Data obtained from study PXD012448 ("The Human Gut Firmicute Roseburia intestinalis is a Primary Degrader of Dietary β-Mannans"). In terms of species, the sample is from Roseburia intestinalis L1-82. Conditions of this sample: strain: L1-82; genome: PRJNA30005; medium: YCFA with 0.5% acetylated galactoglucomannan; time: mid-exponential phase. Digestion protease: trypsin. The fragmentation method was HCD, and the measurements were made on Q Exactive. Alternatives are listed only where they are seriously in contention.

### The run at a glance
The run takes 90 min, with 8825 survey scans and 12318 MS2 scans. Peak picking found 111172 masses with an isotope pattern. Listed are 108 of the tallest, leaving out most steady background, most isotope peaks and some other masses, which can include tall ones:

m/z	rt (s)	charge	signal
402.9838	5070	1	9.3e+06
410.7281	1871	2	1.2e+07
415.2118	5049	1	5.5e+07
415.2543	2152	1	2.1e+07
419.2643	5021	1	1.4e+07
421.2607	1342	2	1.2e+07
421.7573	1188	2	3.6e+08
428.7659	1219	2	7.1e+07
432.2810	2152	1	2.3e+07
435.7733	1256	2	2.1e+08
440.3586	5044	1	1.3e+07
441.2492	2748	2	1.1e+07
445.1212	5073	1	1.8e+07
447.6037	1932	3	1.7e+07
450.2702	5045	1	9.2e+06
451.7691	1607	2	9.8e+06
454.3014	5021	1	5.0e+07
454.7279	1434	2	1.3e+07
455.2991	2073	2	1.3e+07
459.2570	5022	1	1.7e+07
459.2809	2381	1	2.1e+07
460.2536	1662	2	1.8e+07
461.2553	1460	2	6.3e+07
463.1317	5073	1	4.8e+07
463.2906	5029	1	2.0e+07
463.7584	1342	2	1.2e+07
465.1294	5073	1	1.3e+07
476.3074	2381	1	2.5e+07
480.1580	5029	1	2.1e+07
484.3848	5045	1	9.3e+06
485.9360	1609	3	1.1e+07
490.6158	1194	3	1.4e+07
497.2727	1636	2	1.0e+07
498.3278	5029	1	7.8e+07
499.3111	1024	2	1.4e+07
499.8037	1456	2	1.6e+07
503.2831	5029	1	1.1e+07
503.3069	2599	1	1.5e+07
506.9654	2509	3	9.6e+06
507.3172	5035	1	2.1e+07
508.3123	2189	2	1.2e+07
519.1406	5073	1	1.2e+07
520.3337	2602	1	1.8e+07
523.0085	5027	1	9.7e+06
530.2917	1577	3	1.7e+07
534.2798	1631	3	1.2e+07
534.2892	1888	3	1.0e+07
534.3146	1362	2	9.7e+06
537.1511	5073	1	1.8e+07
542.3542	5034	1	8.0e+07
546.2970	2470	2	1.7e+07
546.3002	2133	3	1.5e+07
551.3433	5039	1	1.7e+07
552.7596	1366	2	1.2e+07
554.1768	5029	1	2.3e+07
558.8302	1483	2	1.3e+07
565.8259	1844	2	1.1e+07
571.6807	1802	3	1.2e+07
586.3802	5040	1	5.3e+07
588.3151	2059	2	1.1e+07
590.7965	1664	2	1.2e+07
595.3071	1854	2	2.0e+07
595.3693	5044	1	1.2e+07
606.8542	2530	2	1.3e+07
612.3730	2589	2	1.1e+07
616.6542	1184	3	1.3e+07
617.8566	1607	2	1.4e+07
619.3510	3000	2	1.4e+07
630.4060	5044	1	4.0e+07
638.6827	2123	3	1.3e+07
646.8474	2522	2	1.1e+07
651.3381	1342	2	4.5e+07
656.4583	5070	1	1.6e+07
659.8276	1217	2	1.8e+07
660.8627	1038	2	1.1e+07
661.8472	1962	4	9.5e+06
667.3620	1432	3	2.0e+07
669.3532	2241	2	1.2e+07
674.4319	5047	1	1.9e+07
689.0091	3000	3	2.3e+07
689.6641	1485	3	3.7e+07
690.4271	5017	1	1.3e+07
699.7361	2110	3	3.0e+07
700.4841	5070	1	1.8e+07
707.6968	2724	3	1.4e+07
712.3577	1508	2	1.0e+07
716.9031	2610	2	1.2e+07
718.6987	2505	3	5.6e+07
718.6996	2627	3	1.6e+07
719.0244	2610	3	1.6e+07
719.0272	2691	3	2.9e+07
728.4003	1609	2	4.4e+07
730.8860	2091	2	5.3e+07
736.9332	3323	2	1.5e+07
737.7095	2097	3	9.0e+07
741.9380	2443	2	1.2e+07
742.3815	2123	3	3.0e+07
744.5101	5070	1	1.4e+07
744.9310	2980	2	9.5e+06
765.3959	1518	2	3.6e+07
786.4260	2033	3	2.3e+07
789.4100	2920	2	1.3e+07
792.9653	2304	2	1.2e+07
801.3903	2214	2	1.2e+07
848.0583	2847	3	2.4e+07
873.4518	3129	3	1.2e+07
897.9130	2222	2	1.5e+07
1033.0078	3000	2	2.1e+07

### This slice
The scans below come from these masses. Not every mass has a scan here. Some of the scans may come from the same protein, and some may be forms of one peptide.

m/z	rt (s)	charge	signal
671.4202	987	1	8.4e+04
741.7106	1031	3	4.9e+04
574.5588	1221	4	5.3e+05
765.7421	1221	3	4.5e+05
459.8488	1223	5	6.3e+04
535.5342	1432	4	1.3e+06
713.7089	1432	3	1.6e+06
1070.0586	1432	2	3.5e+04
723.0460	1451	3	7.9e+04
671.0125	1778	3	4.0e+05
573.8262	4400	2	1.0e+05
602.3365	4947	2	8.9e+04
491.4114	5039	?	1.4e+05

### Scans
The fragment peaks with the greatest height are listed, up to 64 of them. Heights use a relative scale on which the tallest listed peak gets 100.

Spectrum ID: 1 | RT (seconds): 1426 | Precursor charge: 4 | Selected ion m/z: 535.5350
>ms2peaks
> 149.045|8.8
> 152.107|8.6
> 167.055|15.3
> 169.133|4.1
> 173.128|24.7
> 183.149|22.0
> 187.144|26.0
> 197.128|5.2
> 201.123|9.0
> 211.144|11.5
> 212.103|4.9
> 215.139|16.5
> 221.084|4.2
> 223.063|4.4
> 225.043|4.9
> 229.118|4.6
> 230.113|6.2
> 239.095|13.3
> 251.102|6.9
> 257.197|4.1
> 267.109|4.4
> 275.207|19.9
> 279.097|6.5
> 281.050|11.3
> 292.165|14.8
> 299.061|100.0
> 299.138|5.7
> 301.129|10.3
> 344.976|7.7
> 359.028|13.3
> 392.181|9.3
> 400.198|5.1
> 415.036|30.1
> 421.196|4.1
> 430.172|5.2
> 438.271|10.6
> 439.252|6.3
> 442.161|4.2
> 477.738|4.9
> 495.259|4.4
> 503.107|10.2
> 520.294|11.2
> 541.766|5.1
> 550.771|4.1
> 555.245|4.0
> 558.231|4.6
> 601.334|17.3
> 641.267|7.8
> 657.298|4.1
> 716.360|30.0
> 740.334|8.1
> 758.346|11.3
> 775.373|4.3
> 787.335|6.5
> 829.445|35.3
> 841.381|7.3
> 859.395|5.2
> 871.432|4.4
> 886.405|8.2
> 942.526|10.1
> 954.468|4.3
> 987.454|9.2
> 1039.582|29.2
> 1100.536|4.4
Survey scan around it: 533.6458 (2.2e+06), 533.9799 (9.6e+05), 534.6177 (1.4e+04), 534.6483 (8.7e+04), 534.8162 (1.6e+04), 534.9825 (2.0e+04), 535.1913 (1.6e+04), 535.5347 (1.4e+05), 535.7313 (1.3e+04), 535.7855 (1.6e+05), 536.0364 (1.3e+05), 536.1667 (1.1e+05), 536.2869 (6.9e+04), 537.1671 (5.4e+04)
Leading candidate: LTVYHEQTQPLIDYYKK (very strong)
From: Adenylate kinase (adk, C7GCY3)
Labelled peaks:
mz,ion
275.207,y2
438.271,y3
601.334,y4
716.360,y5
829.445,y6
942.526,y7
1039.582,y8
520.294,y8++
215.139,b2
871.432,b7
1100.536,b9
550.771,b9++
257.197,y2-H2O
197.128,b2-H2O
954.468,b8-H2O
477.738,b8-H2O++
541.766,b9-H2O++
187.144,a2
392.181,internal IDY
400.198,internal VYH
430.172,internal YHE
439.252,internal PLID
442.161,internal DYY
555.245,internal IDYY
558.231,internal YHEQ

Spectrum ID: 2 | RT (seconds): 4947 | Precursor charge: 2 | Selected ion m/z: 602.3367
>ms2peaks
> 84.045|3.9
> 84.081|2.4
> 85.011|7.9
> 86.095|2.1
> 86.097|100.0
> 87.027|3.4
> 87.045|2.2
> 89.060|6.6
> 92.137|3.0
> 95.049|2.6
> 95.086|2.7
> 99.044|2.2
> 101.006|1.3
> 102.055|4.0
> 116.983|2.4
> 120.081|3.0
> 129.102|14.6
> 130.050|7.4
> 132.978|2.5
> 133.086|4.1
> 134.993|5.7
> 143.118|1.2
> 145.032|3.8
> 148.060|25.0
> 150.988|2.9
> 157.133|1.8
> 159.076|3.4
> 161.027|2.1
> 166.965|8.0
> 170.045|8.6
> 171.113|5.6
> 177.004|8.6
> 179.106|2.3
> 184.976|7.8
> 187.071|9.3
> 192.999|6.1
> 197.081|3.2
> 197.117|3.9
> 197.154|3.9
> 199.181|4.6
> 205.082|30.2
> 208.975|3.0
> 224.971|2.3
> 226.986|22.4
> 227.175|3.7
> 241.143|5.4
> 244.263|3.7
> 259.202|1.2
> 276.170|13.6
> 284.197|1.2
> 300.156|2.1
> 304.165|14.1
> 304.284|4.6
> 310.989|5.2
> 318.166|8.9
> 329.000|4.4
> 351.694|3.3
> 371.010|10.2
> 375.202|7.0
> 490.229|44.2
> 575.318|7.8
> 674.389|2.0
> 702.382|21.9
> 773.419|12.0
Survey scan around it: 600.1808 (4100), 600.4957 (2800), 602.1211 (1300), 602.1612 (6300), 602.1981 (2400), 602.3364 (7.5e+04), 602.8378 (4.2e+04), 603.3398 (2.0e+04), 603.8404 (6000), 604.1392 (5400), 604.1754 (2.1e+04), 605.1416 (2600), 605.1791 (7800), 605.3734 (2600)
Leading candidate: (cam)-VFADIVAILGE (moderate)
From: Adenylate kinase (adk, C7GCY3), if the peptide is right
Labelled peaks:
mz,ion
148.060,y1
205.082,y2
318.166,y3
304.165,b2
375.202,b3
490.229,b4
702.382,b6
773.419,b7
130.050,y1-H2O
187.071,y2-H2O
300.156,y3-H2O
129.102,a1
276.170,a2
674.389,a6
143.118,internal VA-CO
171.113,internal VA
199.181,internal IL-CO
227.175,internal IL
284.197,internal IVA
84.045,imm. E-H2O
86.097,imm. L/I
102.055,imm. E
120.081,imm. F

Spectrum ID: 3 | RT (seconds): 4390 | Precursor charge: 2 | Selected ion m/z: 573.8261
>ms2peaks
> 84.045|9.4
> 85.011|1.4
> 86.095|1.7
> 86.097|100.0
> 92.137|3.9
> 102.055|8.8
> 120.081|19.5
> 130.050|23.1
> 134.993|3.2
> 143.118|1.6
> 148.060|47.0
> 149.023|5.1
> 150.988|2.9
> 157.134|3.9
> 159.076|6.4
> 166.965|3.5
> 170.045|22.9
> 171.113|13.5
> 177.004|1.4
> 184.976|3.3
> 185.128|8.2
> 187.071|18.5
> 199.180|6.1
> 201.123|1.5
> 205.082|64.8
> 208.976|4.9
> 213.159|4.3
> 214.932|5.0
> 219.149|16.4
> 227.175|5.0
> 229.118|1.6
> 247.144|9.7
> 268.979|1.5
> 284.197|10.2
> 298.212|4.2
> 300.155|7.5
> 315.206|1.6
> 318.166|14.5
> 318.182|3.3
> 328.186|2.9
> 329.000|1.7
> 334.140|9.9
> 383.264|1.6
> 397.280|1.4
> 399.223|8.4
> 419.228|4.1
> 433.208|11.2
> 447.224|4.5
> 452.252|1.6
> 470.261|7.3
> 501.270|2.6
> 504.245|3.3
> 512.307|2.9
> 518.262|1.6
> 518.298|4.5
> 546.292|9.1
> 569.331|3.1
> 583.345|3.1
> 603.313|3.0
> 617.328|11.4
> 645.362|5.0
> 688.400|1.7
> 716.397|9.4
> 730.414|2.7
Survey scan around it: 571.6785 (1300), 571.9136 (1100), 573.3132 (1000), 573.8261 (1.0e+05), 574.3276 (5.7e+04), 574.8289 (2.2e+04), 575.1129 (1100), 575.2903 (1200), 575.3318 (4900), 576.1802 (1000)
Leading candidate: VFADIVAILGE (very strong)
From: Adenylate kinase (adk, C7GCY3)
Labelled peaks:
mz,ion
148.060,y1
205.082,y2
318.166,y3
247.144,b2
318.182,b3
433.208,b4
546.292,b5
645.362,b6
716.397,b7
130.050,y1-H2O
187.071,y2-H2O
300.155,y3-H2O
583.345,y6-H2O
219.149,a2
518.298,a5
688.400,a7
143.118,internal VA-CO
157.134,internal AI-CO
171.113,internal VA
185.128,internal AI
199.180,internal IL-CO
201.123,internal DI-CO
213.159,internal IV
227.175,internal IL
229.118,internal DI
284.197,internal IVA
298.212,internal AIL
328.186,internal DIV
334.140,internal FAD
397.280,internal IVAI
399.223,internal ADIV
447.224,internal FADI
84.045,imm. E-H2O
86.097,imm. L/I
102.055,imm. E
120.081,imm. F

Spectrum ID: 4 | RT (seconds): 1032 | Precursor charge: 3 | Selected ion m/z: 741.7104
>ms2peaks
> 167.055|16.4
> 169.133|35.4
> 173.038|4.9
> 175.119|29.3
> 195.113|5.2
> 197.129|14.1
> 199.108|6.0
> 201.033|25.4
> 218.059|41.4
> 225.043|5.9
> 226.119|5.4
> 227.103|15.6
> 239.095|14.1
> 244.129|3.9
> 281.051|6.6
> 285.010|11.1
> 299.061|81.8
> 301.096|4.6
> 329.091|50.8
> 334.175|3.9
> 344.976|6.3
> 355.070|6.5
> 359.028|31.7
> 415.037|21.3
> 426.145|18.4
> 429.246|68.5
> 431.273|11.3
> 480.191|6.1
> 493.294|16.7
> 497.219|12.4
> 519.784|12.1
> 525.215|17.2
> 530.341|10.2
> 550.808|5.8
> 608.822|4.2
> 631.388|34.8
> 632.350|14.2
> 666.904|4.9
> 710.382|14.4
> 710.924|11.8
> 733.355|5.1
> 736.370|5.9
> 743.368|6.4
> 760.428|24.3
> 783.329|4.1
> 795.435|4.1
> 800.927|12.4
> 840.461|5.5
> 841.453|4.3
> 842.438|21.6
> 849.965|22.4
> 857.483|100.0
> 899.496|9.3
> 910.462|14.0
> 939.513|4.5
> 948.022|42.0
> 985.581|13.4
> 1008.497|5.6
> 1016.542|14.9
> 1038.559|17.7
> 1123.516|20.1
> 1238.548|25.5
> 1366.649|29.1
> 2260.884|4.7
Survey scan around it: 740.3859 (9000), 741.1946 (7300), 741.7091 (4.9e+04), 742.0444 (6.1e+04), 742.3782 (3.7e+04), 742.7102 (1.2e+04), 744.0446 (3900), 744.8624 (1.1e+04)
Leading candidate: C(cam)GQ(-nh3)PVVLRDDDKPETVQKR (moderate)
From: Adenylate kinase (adk, C7GCY3), if the peptide is right
Labelled peaks:
mz,ion
175.119,y1
431.273,y3
530.341,y4
631.388,y5
760.428,y6
857.483,y7
429.246,y7++
985.581,y8
493.294,y8++
550.808,y9++
849.965,y14++
899.496,y15++
948.022,y16++
632.350,y16+++
218.059,b2
329.091,b3
426.145,b4
525.215,b5
1008.497,b9
1123.516,b10
1238.548,b11
1366.649,b12
840.461,y7-NH3
841.453,y14-NH3++
939.513,y16-NH3++
301.096,a3
497.219,a5
169.133,internal PV-CO
197.129,internal PV
199.108,internal PE-CO
227.103,internal PE
244.129,internal DK

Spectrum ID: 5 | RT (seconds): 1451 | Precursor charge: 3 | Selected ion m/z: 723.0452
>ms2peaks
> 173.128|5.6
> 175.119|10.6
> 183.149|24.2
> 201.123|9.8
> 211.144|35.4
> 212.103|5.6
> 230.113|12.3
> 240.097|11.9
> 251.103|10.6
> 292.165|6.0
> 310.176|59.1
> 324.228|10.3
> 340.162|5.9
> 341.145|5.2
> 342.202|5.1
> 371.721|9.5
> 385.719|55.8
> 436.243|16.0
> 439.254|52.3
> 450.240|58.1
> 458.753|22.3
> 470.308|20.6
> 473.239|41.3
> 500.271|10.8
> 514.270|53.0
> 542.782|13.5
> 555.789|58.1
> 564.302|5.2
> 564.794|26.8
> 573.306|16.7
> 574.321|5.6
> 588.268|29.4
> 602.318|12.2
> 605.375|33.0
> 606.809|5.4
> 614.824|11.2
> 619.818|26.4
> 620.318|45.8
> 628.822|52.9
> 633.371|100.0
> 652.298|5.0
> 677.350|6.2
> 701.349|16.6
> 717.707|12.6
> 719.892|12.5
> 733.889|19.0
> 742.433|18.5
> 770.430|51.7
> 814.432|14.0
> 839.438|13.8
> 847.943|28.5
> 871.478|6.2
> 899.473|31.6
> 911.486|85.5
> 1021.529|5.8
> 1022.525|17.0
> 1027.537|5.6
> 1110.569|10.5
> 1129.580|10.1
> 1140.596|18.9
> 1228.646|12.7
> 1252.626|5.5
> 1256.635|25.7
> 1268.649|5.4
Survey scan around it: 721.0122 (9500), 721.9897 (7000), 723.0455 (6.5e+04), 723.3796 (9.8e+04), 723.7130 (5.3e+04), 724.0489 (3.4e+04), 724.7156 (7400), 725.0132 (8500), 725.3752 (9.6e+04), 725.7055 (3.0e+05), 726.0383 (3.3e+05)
Leading candidate: RLTVYHEQTQPLIDYYK (very strong)
From: Adenylate kinase (adk, C7GCY3)
Labelled peaks:
mz,ion
310.176,y2
473.239,y3
588.268,y4
701.349,y5
814.432,y6
911.486,y7
1140.596,y9
1268.649,y10
470.308,b4
633.371,b5
770.430,b6
385.719,b6++
899.473,b7
450.240,b7++
1027.537,b8
514.270,b8++
564.794,b9++
1256.635,b10
628.822,b10++
677.350,b11++
733.889,b12++
847.943,b14++
292.165,y2-H2O
1021.529,y8-H2O
1022.525,y8-NH3
1110.569,b9-H2O
555.789,b9-H2O++
619.818,b10-H2O++
839.438,b14-NH3++
605.375,a5
742.433,a6
871.478,a7
1228.646,a10
173.128,internal TV-CO
183.149,internal PL-CO
201.123,internal TV
211.144,internal PL
212.103,internal QT-H2O
230.113,internal QT
324.228,internal PLI
342.202,internal LID
439.254,internal PLID
602.318,internal PLIDY

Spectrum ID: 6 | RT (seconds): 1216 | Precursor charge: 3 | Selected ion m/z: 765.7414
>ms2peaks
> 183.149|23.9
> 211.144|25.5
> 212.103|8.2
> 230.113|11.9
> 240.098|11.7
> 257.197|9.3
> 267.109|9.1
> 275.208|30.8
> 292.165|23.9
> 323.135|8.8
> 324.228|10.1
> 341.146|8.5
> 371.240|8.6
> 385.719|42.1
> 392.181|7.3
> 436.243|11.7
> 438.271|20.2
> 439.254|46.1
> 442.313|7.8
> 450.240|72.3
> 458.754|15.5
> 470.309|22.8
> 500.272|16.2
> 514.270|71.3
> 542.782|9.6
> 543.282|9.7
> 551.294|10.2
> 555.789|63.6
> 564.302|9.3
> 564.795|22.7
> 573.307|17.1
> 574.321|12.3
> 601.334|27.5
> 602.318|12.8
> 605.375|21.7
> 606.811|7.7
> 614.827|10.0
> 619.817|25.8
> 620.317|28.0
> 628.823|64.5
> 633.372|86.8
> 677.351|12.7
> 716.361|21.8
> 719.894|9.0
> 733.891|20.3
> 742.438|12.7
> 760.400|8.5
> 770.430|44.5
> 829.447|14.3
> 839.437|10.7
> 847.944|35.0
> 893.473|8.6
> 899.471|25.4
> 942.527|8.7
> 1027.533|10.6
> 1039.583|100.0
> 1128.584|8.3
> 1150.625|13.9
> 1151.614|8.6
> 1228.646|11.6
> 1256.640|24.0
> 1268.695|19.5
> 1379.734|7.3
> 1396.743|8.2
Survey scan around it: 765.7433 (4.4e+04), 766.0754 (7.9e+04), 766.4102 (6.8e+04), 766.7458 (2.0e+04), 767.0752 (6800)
Against scan 5, the neutral mass is about 128.09 Da heavier. The peaks in common include that scan's b8, b8++, b9++, b10, b10++, b11++, b12++ and b14++. Moved by the same mass: scan 5's y2 to 438.271 (y3 here), y3 to 601.334 (y4 here), y4 to 716.361 (y5 here), y5 to 829.447 (y6 here), y6 to 942.527 (y7 here).
Leading candidate: RLTVYHEQTQPLIDYYKK (very strong)
From: Adenylate kinase (adk, C7GCY3)
Labelled peaks:
mz,ion
275.208,y2
438.271,y3
601.334,y4
716.361,y5
829.447,y6
942.527,y7
1039.583,y8
1268.695,y10
1396.743,y11
371.240,b3
470.309,b4
633.372,b5
770.430,b6
385.719,b6++
899.471,b7
450.240,b7++
1027.533,b8
514.270,b8++
1128.584,b9
564.795,b9++
1256.640,b10
628.823,b10++
677.351,b11++
733.891,b12++
847.944,b14++
257.197,y2-H2O
555.789,b9-H2O++
619.817,b10-H2O++
839.437,b14-NH3++
442.313,a4
605.375,a5
742.438,a6
1228.646,a10
183.149,internal PL-CO
211.144,internal PL
212.103,internal QT-H2O
230.113,internal QT
267.109,internal HE
292.165,internal YK
324.228,internal PLI
392.181,internal IDY
439.254,internal PLID
602.318,internal PLIDY
620.317,b10-H2O++ M+1

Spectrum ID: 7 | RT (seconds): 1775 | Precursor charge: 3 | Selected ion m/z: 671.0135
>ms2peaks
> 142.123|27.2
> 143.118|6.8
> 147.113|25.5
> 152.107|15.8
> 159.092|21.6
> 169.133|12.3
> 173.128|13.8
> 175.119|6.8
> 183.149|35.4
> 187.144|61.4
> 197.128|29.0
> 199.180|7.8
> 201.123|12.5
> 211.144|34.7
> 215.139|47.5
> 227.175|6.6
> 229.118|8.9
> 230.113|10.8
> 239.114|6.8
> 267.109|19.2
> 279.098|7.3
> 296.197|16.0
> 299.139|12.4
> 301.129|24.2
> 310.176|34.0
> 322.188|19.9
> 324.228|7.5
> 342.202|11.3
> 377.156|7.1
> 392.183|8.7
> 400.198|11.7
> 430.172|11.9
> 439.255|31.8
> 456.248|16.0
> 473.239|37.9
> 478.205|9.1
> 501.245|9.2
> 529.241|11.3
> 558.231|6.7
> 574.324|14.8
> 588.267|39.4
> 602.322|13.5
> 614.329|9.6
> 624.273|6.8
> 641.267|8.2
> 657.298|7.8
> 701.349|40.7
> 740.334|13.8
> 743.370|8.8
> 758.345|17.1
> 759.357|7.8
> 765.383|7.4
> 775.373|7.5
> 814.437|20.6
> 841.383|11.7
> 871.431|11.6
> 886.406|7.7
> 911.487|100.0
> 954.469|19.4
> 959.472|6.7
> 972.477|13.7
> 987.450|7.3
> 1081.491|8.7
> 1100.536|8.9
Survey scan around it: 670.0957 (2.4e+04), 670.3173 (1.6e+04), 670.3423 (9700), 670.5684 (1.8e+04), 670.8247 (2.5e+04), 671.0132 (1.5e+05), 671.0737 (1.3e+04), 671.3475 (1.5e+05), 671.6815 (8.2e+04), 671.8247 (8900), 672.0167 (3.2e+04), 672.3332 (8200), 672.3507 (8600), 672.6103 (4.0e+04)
Against scan 1, the neutral mass is about 128.09 Da lighter. The peaks in common include scan 1's b2, b7 and b9. Shifted by that mass: scan 1's y2 to 147.113 (y1 here), y3 to 310.176 (y2 here), y4 to 473.239 (y3 here), y5 to 588.267 (y4 here), y6 to 701.349 (y5 here).
Leading candidate: LTVYHEQTQPLIDYYK (very strong)
From: Adenylate kinase (adk, C7GCY3)
Labelled peaks:
mz,ion
147.113,y1
310.176,y2
473.239,y3
588.267,y4
701.349,y5
814.437,y6
911.487,y7
456.248,y7++
215.139,b2
614.329,b5
743.370,b6
871.431,b7
972.477,b8
1100.536,b9
197.128,b2-H2O
296.197,b3-H2O
954.469,b8-H2O
187.144,a2
173.128,internal TV-CO
183.149,internal PL-CO
199.180,internal LI-CO
201.123,internal TV
211.144,internal PL
227.175,internal LI
229.118,internal ID
230.113,internal QT
239.114,internal HE-CO
267.109,internal HE
279.098,internal DY
301.129,internal YH
324.228,internal PLI
342.202,internal LID
392.183,internal IDY
400.198,internal VYH
430.172,internal YHE
439.255,internal PLID
501.245,internal TVYH
529.241,internal VYHE
558.231,internal YHEQ
602.322,internal PLIDY
765.383,internal PLIDYY

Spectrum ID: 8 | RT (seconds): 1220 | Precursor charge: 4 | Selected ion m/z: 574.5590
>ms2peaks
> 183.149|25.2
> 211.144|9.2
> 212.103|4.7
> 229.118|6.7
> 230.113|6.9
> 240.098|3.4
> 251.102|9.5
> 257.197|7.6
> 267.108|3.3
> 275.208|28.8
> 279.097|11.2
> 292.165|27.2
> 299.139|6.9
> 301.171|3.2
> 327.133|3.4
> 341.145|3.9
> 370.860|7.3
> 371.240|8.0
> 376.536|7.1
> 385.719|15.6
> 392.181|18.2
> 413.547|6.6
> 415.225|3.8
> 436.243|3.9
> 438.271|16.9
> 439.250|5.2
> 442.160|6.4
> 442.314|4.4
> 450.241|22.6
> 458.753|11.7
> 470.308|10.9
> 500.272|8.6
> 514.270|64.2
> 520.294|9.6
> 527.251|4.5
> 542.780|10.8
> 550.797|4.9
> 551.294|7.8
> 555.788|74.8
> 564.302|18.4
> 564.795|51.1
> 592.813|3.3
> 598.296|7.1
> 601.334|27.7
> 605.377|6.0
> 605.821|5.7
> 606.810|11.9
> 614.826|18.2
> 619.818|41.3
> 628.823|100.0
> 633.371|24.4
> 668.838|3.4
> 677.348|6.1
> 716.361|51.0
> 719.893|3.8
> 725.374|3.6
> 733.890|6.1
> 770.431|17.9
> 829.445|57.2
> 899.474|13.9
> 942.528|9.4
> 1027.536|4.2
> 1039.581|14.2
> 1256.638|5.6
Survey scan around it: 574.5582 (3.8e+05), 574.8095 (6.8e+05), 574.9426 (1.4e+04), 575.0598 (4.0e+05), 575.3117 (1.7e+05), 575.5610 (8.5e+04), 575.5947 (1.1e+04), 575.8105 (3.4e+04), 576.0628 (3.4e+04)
Same neutral mass as scan 6, in a different charge state and at about the same time. Shared peaks include scan 6's b12++, y2, y3, y4, y5, y6, y7 and y8.
Leading candidate: RLTVYHEQTQPLIDYYKK (very strong)
From: Adenylate kinase (adk, C7GCY3)
Labelled peaks:
mz,ion
275.208,y2
438.271,y3
601.334,y4
301.171,y4++
716.361,y5
829.445,y6
415.225,y6++
942.528,y7
1039.581,y8
520.294,y8++
371.240,b3
470.308,b4
633.371,b5
770.431,b6
385.719,b6++
899.474,b7
450.241,b7++
1027.536,b8
514.270,b8++
564.795,b9++
1256.638,b10
628.823,b10++
677.348,b11++
733.890,b12++
257.197,y2-H2O
555.788,b9-H2O++
619.818,b10-H2O++
668.838,b11-NH3++
725.374,b12-NH3++
442.314,a4
605.377,a5
183.149,internal PL-CO
211.144,internal PL
212.103,internal QT-H2O
229.118,internal ID
230.113,internal QT
251.102,internal DY-CO
267.108,internal HE
279.097,internal DY
292.165,internal YK
299.139,internal YY-CO
327.133,internal YY
392.181,internal IDY
442.160,internal DYY

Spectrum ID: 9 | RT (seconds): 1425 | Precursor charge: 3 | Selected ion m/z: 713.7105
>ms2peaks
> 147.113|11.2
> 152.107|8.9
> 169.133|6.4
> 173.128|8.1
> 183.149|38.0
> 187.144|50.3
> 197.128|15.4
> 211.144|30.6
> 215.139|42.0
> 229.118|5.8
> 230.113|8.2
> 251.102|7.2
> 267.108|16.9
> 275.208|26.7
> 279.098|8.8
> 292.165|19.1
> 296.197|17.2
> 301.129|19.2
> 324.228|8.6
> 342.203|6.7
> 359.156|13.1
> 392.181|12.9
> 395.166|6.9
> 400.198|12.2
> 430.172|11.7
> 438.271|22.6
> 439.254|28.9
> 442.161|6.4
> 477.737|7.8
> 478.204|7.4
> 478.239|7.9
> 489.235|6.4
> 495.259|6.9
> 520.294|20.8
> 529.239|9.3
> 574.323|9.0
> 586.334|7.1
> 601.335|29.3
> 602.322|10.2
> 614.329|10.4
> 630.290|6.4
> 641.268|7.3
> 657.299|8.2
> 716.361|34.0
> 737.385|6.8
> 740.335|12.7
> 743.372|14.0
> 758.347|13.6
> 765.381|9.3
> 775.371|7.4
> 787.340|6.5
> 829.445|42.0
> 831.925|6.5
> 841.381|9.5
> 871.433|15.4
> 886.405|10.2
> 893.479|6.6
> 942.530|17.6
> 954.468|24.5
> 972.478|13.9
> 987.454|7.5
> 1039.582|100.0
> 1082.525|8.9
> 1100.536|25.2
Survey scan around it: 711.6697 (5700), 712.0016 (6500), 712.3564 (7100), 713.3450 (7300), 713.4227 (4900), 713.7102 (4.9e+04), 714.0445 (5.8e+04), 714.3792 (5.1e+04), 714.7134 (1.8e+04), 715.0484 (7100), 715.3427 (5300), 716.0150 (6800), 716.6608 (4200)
Same neutral mass as scan 1, in a different charge state and at about the same time. Recurring here: scan 1's y2, y3, y4, y5, y6, y7, y8 and y8++.
Leading candidate: LTVYHEQTQPLIDYYKK (very strong)
From: Adenylate kinase (adk, C7GCY3)
Labelled peaks:
mz,ion
147.113,y1
275.208,y2
438.271,y3
601.335,y4
716.361,y5
829.445,y6
942.530,y7
1039.582,y8
520.294,y8++
831.925,y13++
215.139,b2
614.329,b5
743.372,b6
871.433,b7
972.478,b8
1100.536,b9
197.128,b2-H2O
296.197,b3-H2O
954.468,b8-H2O
477.737,b8-H2O++
1082.525,b9-H2O
187.144,a2
586.334,a5
183.149,internal PL-CO
211.144,internal PL
229.118,internal ID
230.113,internal QT
251.102,internal DY-CO
267.108,internal HE
279.098,internal DY
292.165,internal YK
301.129,internal YH
324.228,internal PLI
342.203,internal LID
359.156,internal EQT
392.181,internal IDY
395.166,internal HEQ
400.198,internal VYH
430.172,internal YHE
439.254,internal PLID
442.161,internal DYY
529.239,internal VYHE
602.322,internal PLIDY
765.381,internal PLIDYY
478.239,b8-H2O++ M+1

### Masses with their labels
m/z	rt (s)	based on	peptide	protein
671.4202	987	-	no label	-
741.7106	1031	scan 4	C(cam)GQ(-nh3)PVVLRDDDKPETVQKR (uncertain)	adk, if the peptide is right
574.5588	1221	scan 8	RLTVYHEQTQPLIDYYKK	adk
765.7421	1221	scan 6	RLTVYHEQTQPLIDYYKK	adk
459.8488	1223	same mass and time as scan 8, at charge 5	RLTVYHEQTQPLIDYYKK	adk
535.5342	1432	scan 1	LTVYHEQTQPLIDYYKK	adk
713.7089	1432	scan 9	LTVYHEQTQPLIDYYKK	adk
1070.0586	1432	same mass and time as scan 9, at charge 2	LTVYHEQTQPLIDYYKK	adk
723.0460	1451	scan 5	RLTVYHEQTQPLIDYYK	adk
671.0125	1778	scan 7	LTVYHEQTQPLIDYYK	adk
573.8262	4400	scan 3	VFADIVAILGE	adk
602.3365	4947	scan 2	(cam)-VFADIVAILGE (uncertain)	adk, if the peptide is right
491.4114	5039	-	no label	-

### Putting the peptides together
- Scans 1, 3, 5, 6, 7, 8 and 9: 5 peptides of Adenylate kinase (adk, C7GCY3). These scans cover residues 171-188 and 204-214 of its 214 residues. Scans 2 and 4 may belong here too.